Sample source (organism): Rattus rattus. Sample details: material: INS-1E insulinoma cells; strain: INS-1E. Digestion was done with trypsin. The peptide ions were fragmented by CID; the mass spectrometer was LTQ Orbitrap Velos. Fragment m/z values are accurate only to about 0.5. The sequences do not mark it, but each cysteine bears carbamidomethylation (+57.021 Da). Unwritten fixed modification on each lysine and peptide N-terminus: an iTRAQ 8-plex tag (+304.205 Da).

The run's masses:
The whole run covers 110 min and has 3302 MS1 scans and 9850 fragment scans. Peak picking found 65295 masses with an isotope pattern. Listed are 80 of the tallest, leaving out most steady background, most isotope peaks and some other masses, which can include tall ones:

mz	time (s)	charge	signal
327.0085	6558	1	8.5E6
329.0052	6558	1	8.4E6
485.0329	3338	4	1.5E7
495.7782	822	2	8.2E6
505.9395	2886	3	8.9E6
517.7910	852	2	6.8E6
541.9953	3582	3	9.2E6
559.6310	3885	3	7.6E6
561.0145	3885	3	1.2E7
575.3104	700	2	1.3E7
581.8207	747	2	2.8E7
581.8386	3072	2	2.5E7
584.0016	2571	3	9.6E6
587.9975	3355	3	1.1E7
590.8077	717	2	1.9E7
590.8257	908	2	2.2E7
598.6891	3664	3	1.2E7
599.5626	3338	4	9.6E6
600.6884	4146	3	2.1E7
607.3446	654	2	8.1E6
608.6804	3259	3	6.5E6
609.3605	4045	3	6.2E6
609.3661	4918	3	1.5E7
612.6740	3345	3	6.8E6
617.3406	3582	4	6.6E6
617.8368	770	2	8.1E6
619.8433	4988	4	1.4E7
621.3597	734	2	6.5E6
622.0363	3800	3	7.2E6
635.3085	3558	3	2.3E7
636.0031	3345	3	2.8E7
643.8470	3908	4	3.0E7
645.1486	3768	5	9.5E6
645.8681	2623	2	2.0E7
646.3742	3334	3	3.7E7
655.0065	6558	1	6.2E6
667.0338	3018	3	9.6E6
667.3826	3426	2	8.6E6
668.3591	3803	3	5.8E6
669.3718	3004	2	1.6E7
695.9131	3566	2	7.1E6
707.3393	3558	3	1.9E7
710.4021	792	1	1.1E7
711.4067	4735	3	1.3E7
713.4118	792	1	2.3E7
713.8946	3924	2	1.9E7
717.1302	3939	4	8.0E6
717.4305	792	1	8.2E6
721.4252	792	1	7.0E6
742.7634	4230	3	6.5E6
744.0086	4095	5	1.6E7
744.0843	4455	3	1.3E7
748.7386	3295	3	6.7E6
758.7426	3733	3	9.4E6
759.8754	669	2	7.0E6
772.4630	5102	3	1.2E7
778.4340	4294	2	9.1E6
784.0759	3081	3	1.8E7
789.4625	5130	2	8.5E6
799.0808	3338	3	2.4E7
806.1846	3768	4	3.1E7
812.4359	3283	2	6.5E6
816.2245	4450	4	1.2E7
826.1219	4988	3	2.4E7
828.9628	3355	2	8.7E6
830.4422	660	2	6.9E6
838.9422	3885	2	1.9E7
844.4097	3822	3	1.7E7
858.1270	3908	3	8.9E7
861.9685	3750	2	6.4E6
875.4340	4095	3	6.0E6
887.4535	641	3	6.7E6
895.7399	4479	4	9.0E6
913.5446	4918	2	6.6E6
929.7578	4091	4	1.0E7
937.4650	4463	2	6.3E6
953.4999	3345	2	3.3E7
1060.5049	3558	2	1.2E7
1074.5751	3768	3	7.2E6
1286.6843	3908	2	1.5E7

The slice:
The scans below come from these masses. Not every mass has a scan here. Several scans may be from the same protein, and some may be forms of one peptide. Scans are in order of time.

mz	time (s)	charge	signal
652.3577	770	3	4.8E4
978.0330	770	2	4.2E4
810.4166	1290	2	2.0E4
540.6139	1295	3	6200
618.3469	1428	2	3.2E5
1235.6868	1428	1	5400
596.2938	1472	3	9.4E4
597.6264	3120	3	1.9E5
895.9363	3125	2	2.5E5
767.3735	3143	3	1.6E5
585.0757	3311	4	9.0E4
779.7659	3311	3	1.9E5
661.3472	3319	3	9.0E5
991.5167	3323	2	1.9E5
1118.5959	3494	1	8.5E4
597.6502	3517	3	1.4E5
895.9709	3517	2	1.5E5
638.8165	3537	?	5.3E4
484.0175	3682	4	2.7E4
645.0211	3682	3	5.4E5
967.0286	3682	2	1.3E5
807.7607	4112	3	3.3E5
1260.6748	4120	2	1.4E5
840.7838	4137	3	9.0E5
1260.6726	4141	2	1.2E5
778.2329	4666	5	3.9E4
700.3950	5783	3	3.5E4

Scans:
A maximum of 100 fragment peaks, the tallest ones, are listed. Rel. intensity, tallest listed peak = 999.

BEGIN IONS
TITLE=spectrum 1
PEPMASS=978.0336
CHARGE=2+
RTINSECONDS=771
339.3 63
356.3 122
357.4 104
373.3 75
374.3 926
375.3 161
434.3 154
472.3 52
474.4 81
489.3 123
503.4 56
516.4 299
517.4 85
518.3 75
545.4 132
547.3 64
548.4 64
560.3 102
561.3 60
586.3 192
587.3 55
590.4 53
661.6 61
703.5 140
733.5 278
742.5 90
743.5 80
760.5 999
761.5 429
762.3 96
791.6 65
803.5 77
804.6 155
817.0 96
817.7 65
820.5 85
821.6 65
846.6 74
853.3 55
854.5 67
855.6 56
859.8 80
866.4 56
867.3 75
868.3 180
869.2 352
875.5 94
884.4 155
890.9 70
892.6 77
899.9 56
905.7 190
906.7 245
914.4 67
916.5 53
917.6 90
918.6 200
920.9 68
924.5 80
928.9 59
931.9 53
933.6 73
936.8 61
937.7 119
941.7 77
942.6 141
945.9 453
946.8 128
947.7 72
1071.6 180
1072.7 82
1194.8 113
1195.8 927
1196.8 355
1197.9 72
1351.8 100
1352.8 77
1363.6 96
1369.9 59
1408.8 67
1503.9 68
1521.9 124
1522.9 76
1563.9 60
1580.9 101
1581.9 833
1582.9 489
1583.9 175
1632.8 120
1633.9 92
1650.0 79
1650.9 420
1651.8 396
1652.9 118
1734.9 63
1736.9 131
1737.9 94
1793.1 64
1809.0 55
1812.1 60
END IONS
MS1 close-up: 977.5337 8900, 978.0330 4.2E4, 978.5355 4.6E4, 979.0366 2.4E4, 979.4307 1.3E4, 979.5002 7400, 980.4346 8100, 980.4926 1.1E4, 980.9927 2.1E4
Matches:
1. ELKTDSSPN[Deamidated]QAR - 99%
Fragment matches: 374.3 y3; 489.3 y4; 586.3 y5; 760.5 y7; 875.5 y8; 1408.8 y10; 1521.9 y11; 434.3 b1; 547.3 b2; 1195.8 b5; 1369.9 b7; 1581.9 b9; 356.3 y3-H2O; 472.3 y4-NH3; 742.5 y7-H2O; 1503.9 y11-H2O; 1351.8 b7-H2O; 1563.9 b9-H2O; 375.3 y3+i; 587.3 y5+i; 761.5 y7+i; 1196.8 b5+i; 1522.9 y11+i; 1582.9 b9+i

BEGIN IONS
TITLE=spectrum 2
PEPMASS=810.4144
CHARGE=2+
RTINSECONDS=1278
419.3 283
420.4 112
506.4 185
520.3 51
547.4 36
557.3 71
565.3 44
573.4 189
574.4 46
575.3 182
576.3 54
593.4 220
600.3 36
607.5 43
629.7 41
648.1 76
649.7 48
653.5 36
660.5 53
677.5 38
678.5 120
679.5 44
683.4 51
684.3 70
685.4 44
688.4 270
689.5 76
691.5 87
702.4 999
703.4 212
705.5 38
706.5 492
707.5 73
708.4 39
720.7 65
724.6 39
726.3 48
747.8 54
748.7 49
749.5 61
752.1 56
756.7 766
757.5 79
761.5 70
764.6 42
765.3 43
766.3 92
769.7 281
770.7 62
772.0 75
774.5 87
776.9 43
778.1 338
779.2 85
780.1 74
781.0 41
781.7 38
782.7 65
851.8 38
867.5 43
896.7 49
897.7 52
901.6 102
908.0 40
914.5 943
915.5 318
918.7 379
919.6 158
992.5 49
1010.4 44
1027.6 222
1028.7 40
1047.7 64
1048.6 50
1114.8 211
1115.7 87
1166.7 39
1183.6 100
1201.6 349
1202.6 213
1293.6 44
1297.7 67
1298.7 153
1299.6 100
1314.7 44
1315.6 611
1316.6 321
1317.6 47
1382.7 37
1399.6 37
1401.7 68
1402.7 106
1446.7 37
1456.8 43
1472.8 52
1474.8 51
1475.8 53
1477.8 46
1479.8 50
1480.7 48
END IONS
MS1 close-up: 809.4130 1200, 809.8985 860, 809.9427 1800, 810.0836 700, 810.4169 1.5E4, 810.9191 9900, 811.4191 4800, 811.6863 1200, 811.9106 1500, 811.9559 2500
Matches:
1. NSSLPDENNVAR - 99%
Fragment matches: 573.4 y5; 702.4 y6; 914.5 y8; 1027.6 y9; 1114.8 y10; 1201.6 y11; 419.3 b1; 506.4 b2; 593.4 b3; 706.5 b4; 918.7 b6; 1047.7 b7; 684.3 y6-H2O; 1183.6 y11-H2O; 575.3 b3-H2O; 688.4 b4-H2O; 901.6 b6-NH3; 565.3 a3; 678.5 a4; 420.4 b1+i; 574.4 y5+i; 703.4 y6+i; 707.5 b4+i; 915.5 y8+i; 919.6 b6+i; 1028.7 y9+i; 1048.6 b7+i; 1115.7 y10+i; 1202.6 y11+i

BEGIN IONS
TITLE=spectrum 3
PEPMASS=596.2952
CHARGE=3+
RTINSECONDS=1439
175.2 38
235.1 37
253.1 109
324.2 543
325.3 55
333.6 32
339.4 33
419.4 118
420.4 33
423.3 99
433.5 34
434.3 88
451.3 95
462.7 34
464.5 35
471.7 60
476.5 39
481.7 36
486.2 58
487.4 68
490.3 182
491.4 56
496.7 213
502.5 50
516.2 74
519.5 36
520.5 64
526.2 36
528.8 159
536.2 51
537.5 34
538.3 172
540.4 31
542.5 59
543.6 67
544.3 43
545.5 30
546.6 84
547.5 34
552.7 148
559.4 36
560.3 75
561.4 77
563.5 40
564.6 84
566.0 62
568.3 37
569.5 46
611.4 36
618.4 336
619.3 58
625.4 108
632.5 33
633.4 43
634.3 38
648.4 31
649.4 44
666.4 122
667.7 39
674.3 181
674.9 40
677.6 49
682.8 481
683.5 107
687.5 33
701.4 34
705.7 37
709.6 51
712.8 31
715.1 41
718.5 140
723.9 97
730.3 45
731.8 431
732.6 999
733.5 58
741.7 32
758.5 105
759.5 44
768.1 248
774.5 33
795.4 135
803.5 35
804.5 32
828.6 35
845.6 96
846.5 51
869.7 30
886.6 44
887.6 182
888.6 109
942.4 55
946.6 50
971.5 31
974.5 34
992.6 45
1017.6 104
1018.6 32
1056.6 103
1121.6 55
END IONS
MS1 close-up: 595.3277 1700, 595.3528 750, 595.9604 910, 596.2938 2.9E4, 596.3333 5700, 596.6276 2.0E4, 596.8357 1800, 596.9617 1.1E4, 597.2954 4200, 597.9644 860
Matches:
1. NAQLNM[Oxidation]EQDVAPH - 99%
Fragment matches: 253.1 y2; 324.2 y3; 423.3 y4; 538.3 y5; 666.4 y6; 795.4 y7; 942.4 y8; 1056.6 y9; 528.8 y9^2; 419.4 b1; 490.3 b2; 618.4 b3; 845.6 b5; 992.6 b6; 496.7 b6^2; 1121.6 b7; 625.4 b8^2; 682.8 b9^2; 732.6 b10^2; 768.1 b11^2; 420.4 b1+i; 491.4 b2+i; 619.3 b3+i; 846.5 b5+i

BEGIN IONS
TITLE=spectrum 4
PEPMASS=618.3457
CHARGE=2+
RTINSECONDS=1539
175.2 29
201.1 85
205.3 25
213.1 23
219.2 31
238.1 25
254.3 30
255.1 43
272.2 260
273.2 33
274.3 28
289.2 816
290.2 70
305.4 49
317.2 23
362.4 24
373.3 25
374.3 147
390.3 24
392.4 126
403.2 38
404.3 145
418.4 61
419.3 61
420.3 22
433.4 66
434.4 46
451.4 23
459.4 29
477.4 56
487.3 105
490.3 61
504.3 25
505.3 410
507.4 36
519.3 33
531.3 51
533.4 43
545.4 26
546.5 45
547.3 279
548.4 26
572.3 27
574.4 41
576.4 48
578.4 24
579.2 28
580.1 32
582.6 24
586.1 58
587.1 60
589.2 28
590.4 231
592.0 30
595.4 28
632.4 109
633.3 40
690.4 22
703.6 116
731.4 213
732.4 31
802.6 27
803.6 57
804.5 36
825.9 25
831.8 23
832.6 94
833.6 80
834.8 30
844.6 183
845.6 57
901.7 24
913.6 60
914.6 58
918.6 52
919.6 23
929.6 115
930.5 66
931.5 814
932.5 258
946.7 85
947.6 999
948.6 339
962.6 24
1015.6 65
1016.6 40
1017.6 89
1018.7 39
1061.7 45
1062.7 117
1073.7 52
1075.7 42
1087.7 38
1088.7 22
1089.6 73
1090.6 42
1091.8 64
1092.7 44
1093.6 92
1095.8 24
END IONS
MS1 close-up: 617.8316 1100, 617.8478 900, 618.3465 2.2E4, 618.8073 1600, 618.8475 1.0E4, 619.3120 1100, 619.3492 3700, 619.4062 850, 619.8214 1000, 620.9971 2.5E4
Matches:
1. SIVVEDNR - 99%
Fragment matches: 175.2 y1; 289.2 y2; 404.3 y3; 533.4 y4; 632.4 y5; 731.4 y6; 844.6 y7; 392.4 b1; 505.3 b2; 703.6 b4; 832.6 b5; 947.6 b6; 1061.7 b7; 272.2 y2-NH3; 487.3 b2-H2O; 929.6 b6-H2O; 477.4 a2; 576.4 a3; 633.3 y5+i; 732.4 y6+i; 845.6 y7+i; 930.5 b6-H2O+i; 948.6 b6+i

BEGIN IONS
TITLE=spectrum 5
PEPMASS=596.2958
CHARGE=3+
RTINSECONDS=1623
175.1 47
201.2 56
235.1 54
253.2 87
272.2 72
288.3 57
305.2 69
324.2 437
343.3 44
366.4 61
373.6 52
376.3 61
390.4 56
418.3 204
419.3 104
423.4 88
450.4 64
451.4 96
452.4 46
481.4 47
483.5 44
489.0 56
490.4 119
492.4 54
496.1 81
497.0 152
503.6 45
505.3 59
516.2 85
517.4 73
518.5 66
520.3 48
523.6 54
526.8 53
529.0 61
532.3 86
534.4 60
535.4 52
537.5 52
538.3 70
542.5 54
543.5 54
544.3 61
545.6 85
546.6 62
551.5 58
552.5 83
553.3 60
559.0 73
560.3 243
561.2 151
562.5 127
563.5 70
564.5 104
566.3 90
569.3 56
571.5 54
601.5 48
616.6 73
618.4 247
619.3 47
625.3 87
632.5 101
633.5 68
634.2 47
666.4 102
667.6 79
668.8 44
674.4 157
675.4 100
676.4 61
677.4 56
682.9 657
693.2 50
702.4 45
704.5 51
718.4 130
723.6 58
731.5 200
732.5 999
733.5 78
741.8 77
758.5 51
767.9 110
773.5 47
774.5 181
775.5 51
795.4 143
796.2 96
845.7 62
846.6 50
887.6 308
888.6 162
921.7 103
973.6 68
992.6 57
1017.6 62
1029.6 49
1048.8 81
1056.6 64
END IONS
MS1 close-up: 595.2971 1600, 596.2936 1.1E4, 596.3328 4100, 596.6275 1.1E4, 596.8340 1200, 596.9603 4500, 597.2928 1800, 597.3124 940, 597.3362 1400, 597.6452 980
The same precursor as scan 3, but 3 min later. Shared peaks include scan 3's b9^2, b10^2, b11^2, y2, y3, y5, y6 and y7.
Matches:
1. NAQLNM[Oxidation]EQDVAPH - 99%
Fragment matches: 253.2 y2; 324.2 y3; 538.3 y5; 666.4 y6; 795.4 y7; 490.4 b2; 618.4 b3; 731.5 b4; 992.6 b6; 497.0 b6^2; 625.3 b8^2; 682.9 b9^2; 732.5 b10^2; 767.9 b11^2; 552.5 b7-H2O^2; 423.4 y4 or b5^2; 619.3 b3+i

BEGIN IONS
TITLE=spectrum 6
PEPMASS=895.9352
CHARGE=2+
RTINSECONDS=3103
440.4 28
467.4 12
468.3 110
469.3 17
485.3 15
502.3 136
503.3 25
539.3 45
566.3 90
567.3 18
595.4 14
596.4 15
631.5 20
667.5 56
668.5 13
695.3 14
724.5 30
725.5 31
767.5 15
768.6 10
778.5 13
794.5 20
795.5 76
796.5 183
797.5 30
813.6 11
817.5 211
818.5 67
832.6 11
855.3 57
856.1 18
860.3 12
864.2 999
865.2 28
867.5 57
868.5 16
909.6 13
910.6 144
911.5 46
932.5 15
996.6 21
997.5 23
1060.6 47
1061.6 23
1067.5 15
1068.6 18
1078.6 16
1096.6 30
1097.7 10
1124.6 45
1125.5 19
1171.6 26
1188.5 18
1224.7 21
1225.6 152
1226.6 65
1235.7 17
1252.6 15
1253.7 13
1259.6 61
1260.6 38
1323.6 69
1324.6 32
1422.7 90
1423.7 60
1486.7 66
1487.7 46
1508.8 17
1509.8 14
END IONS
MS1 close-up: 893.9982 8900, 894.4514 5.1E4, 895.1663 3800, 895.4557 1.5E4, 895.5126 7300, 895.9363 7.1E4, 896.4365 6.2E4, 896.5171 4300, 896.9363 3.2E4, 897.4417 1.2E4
Matches:
1. YAQGADSVEPM[Oxidation]FR - 99%
Fragment matches: 566.3 y4; 695.3 y5; 996.6 y8; 1124.6 y10; 1323.6 y12; 468.3 b1; 539.3 b2; 667.5 b3; 724.5 b4; 795.5 b5; 910.6 b6; 997.5 b7; 1096.6 b8; 1225.6 b9; 440.4 a1; 567.3 y4+i; 668.5 b3+i; 911.5 b6+i; 1097.7 b8+i; 1125.5 y10+i; 1226.6 b9+i; 1324.6 y12+i

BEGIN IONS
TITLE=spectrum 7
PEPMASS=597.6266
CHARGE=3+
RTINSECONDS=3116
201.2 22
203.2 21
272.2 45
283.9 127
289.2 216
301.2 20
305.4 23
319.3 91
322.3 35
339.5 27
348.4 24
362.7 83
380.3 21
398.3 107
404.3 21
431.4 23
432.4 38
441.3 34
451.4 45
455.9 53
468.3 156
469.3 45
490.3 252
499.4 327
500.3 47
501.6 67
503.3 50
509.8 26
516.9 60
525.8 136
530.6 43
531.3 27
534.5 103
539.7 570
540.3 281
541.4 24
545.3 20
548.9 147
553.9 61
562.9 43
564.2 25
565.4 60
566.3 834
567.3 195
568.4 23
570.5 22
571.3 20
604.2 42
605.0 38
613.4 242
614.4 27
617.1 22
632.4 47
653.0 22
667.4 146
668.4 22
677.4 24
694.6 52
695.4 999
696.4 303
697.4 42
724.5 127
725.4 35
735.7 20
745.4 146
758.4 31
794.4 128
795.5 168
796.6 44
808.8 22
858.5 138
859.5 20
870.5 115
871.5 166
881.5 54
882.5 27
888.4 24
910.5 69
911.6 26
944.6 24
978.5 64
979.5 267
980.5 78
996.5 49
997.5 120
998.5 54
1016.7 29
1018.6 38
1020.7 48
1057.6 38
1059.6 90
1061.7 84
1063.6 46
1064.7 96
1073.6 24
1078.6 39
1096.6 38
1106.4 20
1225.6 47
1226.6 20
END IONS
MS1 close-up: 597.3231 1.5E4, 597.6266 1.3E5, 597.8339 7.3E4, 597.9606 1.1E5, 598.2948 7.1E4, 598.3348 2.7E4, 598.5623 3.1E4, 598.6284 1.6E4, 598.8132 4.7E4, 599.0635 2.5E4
Same neutral mass as scan 6, at another charge and at about the same time. Shared peaks include that scan's b5, b6, b7, b8, b9, y4, y5 and y8.
Matches:
1. YAQGADSVEPM[Oxidation]FR - 99%
Fragment matches: 322.3 y2; 566.3 y4; 283.9 y4^2; 695.4 y5; 794.4 y6; 881.5 y7; 441.3 y7^2; 996.5 y8; 534.5 y9^2; 562.9 y10^2; 468.3 b1; 667.4 b3; 724.5 b4; 362.7 b4^2; 795.5 b5; 910.5 b6; 997.5 b7; 1096.6 b8; 548.9 b8^2; 1225.6 b9; 613.4 b9^2; 1078.6 b8-H2O; 539.7 b8-H2O^2 or b12^3; 979.5 b7-H2O or y8-NH3; 567.3 y4+i; 668.4 b3+i; 696.4 y5+i; 725.4 b4+i; 796.6 b5+i; 882.5 y7+i; 911.6 b6+i; 998.5 b7+i; 1226.6 b9+i

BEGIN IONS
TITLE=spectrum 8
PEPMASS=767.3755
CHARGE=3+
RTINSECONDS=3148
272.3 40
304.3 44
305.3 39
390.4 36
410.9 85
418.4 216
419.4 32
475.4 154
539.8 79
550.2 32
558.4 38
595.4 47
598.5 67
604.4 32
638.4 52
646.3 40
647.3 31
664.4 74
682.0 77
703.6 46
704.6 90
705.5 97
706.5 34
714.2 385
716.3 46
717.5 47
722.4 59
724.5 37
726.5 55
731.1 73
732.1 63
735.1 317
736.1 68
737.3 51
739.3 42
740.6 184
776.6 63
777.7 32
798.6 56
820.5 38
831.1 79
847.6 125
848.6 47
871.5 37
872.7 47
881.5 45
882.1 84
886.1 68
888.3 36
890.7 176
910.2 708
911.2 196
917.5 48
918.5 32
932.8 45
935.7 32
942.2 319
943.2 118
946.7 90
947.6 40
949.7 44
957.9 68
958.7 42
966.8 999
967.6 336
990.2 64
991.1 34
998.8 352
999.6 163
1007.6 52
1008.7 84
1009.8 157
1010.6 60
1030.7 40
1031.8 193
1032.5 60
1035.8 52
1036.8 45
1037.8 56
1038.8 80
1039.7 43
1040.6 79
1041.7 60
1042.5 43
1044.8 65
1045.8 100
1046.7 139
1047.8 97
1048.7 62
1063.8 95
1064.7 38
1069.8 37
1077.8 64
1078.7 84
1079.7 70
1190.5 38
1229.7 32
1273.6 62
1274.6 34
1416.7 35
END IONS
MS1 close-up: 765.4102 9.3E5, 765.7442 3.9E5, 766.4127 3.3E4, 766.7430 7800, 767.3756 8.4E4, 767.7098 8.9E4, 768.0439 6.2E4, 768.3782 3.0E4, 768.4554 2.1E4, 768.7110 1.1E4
Matches:
1. LGTEAAVM[Oxidation]EEERCTVER - 99%
Fragment matches: 304.3 y2; 664.4 y5; 820.5 y6; 410.9 y6^2; 539.8 y8^2; 604.4 y9^2; 798.6 y13^2; 942.2 y16^2; 418.4 b1; 475.4 b2; 705.5 b4; 776.6 b5; 847.6 b6; 946.7 b7; 998.8 b15^2; 1063.8 b16^2; 558.4 b3-H2O; 390.4 a1; 419.4 b1+i; 706.5 b4+i; 777.7 b5+i; 848.6 b6+i; 947.6 b7+i

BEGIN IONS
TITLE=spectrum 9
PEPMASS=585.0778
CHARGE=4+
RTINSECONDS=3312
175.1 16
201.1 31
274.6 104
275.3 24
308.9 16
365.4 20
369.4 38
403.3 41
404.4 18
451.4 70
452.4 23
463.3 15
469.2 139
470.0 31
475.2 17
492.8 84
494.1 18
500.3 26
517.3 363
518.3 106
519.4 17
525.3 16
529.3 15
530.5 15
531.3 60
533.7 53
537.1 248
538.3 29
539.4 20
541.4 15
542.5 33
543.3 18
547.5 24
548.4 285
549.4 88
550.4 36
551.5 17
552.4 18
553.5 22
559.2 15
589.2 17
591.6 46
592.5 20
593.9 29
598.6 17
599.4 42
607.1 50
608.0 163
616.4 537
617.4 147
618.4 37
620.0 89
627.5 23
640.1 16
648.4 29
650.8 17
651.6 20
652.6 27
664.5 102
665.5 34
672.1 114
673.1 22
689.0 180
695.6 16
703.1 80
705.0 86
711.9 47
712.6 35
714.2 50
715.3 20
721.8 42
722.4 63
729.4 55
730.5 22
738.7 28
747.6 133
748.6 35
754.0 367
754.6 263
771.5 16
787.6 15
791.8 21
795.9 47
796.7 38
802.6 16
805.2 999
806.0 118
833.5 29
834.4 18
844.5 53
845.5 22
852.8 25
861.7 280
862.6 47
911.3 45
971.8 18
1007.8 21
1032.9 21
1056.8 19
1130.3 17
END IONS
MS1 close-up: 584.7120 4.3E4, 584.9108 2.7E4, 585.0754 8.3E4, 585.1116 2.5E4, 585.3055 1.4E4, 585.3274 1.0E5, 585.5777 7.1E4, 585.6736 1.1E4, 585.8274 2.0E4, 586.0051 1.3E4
Matches:
1. KSIEDGPSADIVNEVR - 99%
Fragment matches: 403.3 y3; 517.3 y4; 616.4 y5; 729.4 y6; 844.5 y7; 469.2 b3^2; 620.0 b6^2; 711.9 b8^2; 747.6 b9^2; 805.2 b10^2; 861.7 b11^2; 911.3 b12^2; 599.4 y5-NH3; 492.8 y9-H2O^2; 703.1 b8-H2O^2; 518.3 y4+i; 617.4 y5+i; 730.5 y6+i; 845.5 y7+i

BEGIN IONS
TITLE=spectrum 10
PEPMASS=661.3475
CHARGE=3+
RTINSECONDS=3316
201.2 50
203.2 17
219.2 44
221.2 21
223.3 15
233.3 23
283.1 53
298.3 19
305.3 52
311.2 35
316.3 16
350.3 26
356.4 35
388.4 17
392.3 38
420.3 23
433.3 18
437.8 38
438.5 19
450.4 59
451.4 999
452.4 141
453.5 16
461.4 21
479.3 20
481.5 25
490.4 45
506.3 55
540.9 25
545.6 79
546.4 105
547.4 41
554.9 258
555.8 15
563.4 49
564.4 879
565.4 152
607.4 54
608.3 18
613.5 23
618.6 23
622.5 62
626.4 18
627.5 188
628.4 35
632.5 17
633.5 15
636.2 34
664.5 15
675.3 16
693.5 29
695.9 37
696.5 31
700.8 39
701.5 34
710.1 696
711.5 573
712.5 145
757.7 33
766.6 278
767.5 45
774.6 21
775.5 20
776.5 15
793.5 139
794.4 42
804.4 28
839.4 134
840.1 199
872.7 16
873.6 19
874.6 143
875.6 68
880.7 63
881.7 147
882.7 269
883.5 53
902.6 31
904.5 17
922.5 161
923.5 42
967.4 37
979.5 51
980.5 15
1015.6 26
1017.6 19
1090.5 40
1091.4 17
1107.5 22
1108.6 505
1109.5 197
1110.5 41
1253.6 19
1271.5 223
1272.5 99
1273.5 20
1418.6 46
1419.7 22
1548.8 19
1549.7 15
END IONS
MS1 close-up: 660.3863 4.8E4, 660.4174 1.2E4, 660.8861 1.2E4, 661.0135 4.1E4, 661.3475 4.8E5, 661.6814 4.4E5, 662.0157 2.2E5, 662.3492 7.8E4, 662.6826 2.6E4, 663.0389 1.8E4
Matches:
1. SNTGEEGEYFLK - 99%
Fragment matches: 451.4 y1; 564.4 y2; 711.5 y3; 356.4 y3^2; 874.6 y4; 437.8 y4^2; 392.3 b1; 506.3 b2; 607.4 b3; 793.5 b5; 922.5 b6; 979.5 b7; 490.4 b7^2; 1108.6 b8; 554.9 b8^2; 1271.5 b9; 1418.6 b10; 710.1 b10^2; 766.6 b11^2; 693.5 y3-H2O; 1090.5 b8-H2O; 627.5 b9-H2O^2; 452.4 y1+i; 565.4 y2+i; 608.3 b3+i; 712.5 y3+i; 794.4 b5+i; 875.6 y4+i; 923.5 b6+i; 980.5 b7+i; 1091.4 b8-H2O+i; 1109.5 b8+i; 1272.5 b9+i; 1419.7 b10+i

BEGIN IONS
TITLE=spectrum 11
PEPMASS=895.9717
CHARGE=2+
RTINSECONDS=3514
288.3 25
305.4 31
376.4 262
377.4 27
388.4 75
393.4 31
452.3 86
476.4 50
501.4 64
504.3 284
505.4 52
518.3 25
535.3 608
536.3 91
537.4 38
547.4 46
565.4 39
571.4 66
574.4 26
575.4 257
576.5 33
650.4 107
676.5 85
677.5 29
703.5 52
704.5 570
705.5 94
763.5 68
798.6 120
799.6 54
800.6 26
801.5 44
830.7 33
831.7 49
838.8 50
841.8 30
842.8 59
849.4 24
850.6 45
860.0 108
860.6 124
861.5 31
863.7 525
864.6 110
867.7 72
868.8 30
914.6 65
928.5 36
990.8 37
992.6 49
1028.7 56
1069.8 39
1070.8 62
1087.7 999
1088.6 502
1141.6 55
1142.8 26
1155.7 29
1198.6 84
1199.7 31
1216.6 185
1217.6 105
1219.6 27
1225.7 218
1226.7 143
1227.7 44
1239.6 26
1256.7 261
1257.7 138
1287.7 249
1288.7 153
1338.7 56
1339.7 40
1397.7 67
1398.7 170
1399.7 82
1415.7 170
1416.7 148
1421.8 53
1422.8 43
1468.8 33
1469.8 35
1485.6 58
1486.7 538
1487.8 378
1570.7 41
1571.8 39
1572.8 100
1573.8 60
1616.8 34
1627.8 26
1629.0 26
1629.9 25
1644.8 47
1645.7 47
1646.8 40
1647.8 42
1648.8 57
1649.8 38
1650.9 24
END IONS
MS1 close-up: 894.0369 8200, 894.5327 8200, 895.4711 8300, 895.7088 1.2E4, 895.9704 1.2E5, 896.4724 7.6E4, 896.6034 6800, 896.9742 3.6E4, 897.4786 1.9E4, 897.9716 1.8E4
Matches:
1. AQAEPINLDSCLR - 99%
Fragment matches: 288.3 y2; 535.3 y4; 650.4 y5; 763.5 y6; 1087.7 y9; 1216.6 y10; 1287.7 y11; 1415.7 y12; 376.4 b1; 504.3 b2; 575.4 b3; 704.5 b4; 801.5 b5; 914.6 b6; 1028.7 b7; 1141.6 b8; 1256.7 b9; 1616.8 b12; 518.3 y4-NH3; 1198.6 y10-H2O; 1397.7 y12-H2O; 1398.7 y12-NH3; 1239.6 b9-NH3; 1486.7 b11-NH3; 476.4 a2; 547.4 a3; 676.5 a4; 377.4 b1+i; 505.4 b2+i; 536.3 y4+i; 576.5 b3+i; 705.5 b4+i; 1088.6 y9+i; 1142.8 b8+i; 1217.6 y10+i; 1257.7 b9+i; 1288.7 y11+i; 1399.7 y12-NH3+i; 1416.7 y12+i; 1487.8 b11-NH3+i

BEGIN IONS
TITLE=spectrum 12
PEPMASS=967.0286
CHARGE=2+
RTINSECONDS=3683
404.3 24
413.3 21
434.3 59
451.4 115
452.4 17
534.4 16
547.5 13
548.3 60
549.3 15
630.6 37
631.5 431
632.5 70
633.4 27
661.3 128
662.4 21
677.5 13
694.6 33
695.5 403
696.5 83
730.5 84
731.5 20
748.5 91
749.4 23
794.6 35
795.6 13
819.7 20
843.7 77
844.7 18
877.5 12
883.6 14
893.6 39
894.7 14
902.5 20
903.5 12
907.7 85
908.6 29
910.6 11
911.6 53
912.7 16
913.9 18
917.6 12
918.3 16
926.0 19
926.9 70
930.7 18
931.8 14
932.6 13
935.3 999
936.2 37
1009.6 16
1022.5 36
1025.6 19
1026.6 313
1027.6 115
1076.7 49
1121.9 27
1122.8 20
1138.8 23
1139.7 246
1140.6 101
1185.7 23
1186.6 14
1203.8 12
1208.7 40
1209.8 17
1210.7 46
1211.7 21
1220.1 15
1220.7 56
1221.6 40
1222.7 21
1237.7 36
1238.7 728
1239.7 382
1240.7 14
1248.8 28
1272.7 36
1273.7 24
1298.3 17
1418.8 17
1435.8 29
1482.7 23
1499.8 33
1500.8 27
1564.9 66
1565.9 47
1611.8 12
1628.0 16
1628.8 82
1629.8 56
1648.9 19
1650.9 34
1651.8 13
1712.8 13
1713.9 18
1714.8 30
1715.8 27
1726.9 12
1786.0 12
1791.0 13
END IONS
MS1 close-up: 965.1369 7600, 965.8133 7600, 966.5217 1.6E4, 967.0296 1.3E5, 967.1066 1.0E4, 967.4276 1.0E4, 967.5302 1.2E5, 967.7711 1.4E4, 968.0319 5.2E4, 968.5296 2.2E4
Matches:
1. ENLSYDLVPM[Oxidation]K - 99%
Fragment matches: 451.4 y1; 695.5 y3; 794.6 y4; 907.7 y5; 1022.5 y6; 1185.7 y7; 1272.7 y8; 1499.8 y10; 548.3 b2; 661.3 b3; 748.5 b4; 911.6 b5; 1026.6 b6; 1139.7 b7; 1238.7 b8; 1482.7 b10; 730.5 b4-H2O; 893.6 b5-H2O; 1220.7 b8-H2O; 1210.7 a8; 452.4 y1+i; 549.3 b2+i; 662.4 b3+i; 696.5 y3+i; 749.4 b4+i; 795.6 y4+i; 894.7 b5-H2O+i; 908.6 y5+i; 912.7 b5+i; 1027.6 b6+i; 1140.6 b7+i; 1186.6 y7+i; 1239.7 b8+i; 1273.7 y8+i; 1500.8 y10+i

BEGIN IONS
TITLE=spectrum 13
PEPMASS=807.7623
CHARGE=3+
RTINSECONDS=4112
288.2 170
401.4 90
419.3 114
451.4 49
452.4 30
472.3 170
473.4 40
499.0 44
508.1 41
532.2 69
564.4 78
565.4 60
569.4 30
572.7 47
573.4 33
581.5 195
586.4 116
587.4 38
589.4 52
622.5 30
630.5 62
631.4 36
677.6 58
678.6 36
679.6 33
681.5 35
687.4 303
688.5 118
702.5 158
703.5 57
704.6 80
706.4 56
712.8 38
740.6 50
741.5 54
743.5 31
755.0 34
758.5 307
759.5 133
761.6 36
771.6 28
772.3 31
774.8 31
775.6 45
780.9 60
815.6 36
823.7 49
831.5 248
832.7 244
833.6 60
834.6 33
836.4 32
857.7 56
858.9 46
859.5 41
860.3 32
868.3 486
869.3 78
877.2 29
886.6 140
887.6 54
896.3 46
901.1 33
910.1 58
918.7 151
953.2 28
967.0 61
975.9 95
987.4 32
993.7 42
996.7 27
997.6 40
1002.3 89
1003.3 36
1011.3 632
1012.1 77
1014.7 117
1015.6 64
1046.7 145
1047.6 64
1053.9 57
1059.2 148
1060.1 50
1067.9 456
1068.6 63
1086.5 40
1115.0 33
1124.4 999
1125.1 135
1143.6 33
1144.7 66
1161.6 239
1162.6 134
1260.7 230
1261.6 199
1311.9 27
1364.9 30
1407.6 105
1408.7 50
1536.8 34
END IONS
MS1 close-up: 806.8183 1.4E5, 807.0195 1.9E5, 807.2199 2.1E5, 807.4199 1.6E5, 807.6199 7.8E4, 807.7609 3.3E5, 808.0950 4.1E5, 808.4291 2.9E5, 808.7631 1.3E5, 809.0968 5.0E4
Matches:
1. NLGIESQDVM[Oxidation]QQATNAILR - 99%
Fragment matches: 288.2 y2; 401.4 y3; 472.3 y4; 586.4 y5; 687.4 y6; 758.5 y7; 886.6 y8; 1014.7 y9; 581.5 y10^2; 419.3 b1; 589.4 b3; 702.5 b4; 831.5 b5; 1046.7 b7; 1407.6 b10; 704.6 b10^2; 868.3 b13^2; 975.9 b15^2; 1011.3 b16^2; 1067.9 b17^2; 1124.4 b18^2; 741.5 y7-NH3; 918.7 b14^2 or b6; 1002.3 y18^2 or b16-H2O^2; 1161.6 y10 or b8; 1260.7 y11 or b9; 473.4 y4+i; 587.4 y5+i; 703.5 b4+i; 759.5 y7+i; 887.6 y8+i; 1015.6 y9+i; 1047.6 b7+i; 1408.7 b10+i

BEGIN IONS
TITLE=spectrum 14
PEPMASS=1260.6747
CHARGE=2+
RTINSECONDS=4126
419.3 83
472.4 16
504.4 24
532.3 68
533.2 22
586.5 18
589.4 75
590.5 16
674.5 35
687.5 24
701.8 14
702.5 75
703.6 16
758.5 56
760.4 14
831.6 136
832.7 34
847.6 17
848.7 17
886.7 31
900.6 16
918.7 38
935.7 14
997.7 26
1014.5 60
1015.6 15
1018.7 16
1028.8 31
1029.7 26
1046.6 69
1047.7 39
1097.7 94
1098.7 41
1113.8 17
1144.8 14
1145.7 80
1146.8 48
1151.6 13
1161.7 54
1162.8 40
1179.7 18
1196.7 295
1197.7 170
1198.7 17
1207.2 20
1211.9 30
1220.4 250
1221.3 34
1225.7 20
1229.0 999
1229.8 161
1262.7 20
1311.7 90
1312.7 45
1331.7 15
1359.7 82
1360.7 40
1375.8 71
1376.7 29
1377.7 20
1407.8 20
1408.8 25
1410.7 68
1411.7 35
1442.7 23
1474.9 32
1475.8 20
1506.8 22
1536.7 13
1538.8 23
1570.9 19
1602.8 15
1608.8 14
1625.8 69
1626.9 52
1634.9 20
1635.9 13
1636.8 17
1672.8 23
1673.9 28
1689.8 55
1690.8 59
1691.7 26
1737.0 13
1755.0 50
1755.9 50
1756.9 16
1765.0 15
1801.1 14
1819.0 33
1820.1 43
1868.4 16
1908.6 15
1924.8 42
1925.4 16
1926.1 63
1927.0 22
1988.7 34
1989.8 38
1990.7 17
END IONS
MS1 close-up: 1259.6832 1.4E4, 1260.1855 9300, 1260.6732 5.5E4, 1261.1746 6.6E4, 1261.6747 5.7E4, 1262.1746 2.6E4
Matches:
1. NLGIESQVDVM[Oxidation]QQATNAILR - 99%
Fragment matches: 687.5 y6; 758.5 y7; 886.7 y8; 1014.5 y9; 1161.7 y10; 1375.8 y12; 1474.9 y13; 1689.8 y15; 1819.0 y16; 419.3 b1; 532.3 b2; 589.4 b3; 702.5 b4; 831.6 b5; 918.7 b6; 1046.6 b7; 1145.7 b8; 1359.7 b10; 1506.8 b11; 1634.9 b12; 997.7 y9-NH3; 1672.8 y15-NH3; 504.4 a2; 674.5 a4; 533.2 b2+i; 590.5 b3+i; 703.6 b4+i; 832.7 b5+i; 1015.6 y9+i; 1047.7 b7+i; 1146.8 b8+i; 1162.8 y10+i; 1360.7 b10+i; 1376.7 y12+i; 1475.8 y13+i; 1635.9 b12+i; 1673.9 y15-NH3+i; 1690.8 y15+i; 1820.1 y16+i

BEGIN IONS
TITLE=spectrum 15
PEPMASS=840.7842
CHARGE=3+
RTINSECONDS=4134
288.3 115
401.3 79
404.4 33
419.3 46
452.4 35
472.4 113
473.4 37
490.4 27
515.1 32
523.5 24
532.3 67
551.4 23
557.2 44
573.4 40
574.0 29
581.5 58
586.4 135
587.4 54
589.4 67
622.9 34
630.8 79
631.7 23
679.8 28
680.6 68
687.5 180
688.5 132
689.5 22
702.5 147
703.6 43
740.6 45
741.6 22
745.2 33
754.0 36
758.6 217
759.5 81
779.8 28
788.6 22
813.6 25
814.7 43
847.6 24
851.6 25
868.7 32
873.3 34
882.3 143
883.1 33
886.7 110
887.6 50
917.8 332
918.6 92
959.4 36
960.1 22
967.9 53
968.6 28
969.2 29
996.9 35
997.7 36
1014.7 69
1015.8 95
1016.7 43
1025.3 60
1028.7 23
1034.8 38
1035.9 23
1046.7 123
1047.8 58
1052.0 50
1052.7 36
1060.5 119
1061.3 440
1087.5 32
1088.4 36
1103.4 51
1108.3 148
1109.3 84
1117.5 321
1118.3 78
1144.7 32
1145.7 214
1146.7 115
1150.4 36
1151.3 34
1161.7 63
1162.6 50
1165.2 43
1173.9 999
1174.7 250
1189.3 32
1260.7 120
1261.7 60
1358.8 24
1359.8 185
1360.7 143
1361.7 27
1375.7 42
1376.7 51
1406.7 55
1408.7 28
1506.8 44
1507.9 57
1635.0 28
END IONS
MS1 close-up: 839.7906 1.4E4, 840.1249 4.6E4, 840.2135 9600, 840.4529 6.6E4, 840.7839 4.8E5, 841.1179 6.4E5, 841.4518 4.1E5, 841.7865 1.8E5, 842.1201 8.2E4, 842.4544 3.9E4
The same neutral mass as scan 14, in a different charge state and at about the same time. The peaks in common include scan 14's b11, b12, y6, y7, y8, y9, y10 and y12.
Matches:
1. NLGIESQVDVM[Oxidation]QQATNAILR - 99%
Fragment matches: 288.3 y2; 401.3 y3; 472.4 y4; 586.4 y5; 687.5 y6; 758.6 y7; 886.7 y8; 1014.7 y9; 1161.7 y10; 581.5 y10^2; 1375.7 y12; 419.3 b1; 532.3 b2; 589.4 b3; 702.5 b4; 1046.7 b7; 1145.7 b8; 1359.8 b10; 1506.8 b11; 754.0 b11^2; 1635.0 b12; 882.3 b13^2; 917.8 b14^2; 1060.5 b17^2; 1117.5 b18^2; 1173.9 b19^2; 740.6 y7-H2O; 1144.7 y10-NH3; 813.6 b5-H2O; 1028.7 b7-H2O; 1108.3 b18-H2O^2; 1260.7 y11 or b9; 473.4 y4+i; 587.4 y5+i; 703.6 b4+i; 759.5 y7+i; 887.6 y8+i; 1047.8 b7+i; 1146.7 b8+i; 1162.6 y10+i; 1360.7 b10+i

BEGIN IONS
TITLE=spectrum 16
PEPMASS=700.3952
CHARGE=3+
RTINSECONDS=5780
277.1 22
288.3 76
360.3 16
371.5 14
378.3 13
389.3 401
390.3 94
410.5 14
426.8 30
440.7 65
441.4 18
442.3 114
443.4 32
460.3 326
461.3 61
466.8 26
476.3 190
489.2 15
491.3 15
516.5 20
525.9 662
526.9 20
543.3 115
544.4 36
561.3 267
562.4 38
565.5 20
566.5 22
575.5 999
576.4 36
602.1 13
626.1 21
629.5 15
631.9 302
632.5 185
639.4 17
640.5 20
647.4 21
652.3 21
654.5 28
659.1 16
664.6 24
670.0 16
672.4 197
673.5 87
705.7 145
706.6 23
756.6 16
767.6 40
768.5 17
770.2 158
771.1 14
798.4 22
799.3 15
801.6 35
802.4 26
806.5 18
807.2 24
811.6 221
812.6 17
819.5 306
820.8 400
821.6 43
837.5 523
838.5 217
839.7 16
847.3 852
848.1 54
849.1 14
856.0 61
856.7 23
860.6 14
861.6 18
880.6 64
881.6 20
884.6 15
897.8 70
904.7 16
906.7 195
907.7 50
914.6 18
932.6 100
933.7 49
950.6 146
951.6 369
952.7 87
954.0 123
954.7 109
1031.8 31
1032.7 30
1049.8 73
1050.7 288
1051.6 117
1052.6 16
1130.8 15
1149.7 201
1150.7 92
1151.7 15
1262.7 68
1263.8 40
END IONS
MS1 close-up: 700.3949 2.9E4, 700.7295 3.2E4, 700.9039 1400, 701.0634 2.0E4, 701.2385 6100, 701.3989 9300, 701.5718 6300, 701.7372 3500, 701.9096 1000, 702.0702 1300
Matches:
1. TVM[Oxidation]DLAVVLFETATLR - 99%
Fragment matches: 288.3 y2; 389.3 y3; 460.3 y4; 561.3 y5; 837.5 y7; 950.6 y8; 1049.8 y9; 880.6 b5; 951.6 b6; 1050.7 b7; 1149.7 b8; 1262.7 b9; 631.9 b9^2; 705.7 b10^2; 770.2 b11^2; 820.8 b12^2; 856.0 b13^2; 906.7 b14^2; 442.3 y4-H2O; 543.3 y5-H2O; 672.4 y6-H2O; 819.5 y7-H2O; 932.6 y8-H2O; 811.6 b12-H2O^2; 954.0 b15-H2O^2; 847.3 b13-H2O^2 or y15^2; 390.3 y3+i; 443.4 y4-H2O+i; 461.3 y4+i; 562.4 y5+i; 673.5 y6-H2O+i; 838.5 y7+i; 881.6 b5+i; 933.7 y8-H2O+i; 952.7 b6+i; 1051.6 b7+i; 1150.7 b8+i; 1263.8 b9+i

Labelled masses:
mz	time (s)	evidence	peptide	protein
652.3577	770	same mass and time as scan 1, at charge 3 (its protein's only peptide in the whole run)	ELKTDSSPN[Deamidated]QAR	Ptbp1 (rests on one peptide)
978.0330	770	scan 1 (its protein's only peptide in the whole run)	ELKTDSSPN[Deamidated]QAR	Ptbp1 (rests on one peptide)
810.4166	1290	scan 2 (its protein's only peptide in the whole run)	NSSLPDENNVAR	Evi5l (rests on one peptide)
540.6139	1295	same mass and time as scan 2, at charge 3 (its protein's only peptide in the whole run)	NSSLPDENNVAR	Evi5l (rests on one peptide)
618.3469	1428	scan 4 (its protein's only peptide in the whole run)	SIVVEDNR	Timm21 (rests on one peptide)
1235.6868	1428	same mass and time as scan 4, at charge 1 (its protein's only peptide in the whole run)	SIVVEDNR	Timm21 (rests on one peptide)
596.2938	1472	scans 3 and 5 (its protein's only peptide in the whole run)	NAQLNM[Oxidation]EQDVAPH	Nampt (rests on one peptide)
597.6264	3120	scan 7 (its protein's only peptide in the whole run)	YAQGADSVEPM[Oxidation]FR	Ago2 (rests on one peptide)
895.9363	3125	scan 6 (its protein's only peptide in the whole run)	YAQGADSVEPM[Oxidation]FR	Ago2 (rests on one peptide)
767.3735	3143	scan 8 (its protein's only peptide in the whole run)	LGTEAAVM[Oxidation]EEERCTVER	Jmjd8 (rests on one peptide)
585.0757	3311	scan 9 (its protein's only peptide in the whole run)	KSIEDGPSADIVNEVR	Ahctf1 (rests on one peptide)
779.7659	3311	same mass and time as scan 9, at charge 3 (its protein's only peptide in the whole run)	KSIEDGPSADIVNEVR	Ahctf1 (rests on one peptide)
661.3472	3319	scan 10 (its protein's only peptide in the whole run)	SNTGEEGEYFLK	Nova2 (rests on one peptide)
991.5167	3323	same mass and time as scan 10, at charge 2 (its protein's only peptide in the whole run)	SNTGEEGEYFLK	Nova2 (rests on one peptide)
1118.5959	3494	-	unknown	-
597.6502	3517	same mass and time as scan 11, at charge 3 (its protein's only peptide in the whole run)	AQAEPINLDSCLR	Usp32 (rests on one peptide)
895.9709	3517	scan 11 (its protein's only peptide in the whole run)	AQAEPINLDSCLR	Usp32 (rests on one peptide)
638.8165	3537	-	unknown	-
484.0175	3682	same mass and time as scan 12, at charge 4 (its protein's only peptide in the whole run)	ENLSYDLVPM[Oxidation]K	Hsph1 (rests on one peptide)
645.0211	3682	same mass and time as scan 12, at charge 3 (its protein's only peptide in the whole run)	ENLSYDLVPM[Oxidation]K	Hsph1 (rests on one peptide)
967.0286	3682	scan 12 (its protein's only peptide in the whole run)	ENLSYDLVPM[Oxidation]K	Hsph1 (rests on one peptide)
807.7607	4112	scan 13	NLGIESQDVM[Oxidation]QQATNAILR	a variant or close relative of Ddx46
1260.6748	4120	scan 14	NLGIESQVDVM[Oxidation]QQATNAILR	Ddx46
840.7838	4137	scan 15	NLGIESQVDVM[Oxidation]QQATNAILR	Ddx46
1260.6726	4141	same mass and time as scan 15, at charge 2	NLGIESQVDVM[Oxidation]QQATNAILR	Ddx46
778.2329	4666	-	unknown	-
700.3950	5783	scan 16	TVM[Oxidation]DLAVVLFETATLR	Hsp90b1

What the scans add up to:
- Scans 13, 14 and 15: 2 peptides of Probable ATP-dependent RNA helicase DDX46 (Ddx46, Q62780, Rattus norvegicus) or of its close relatives.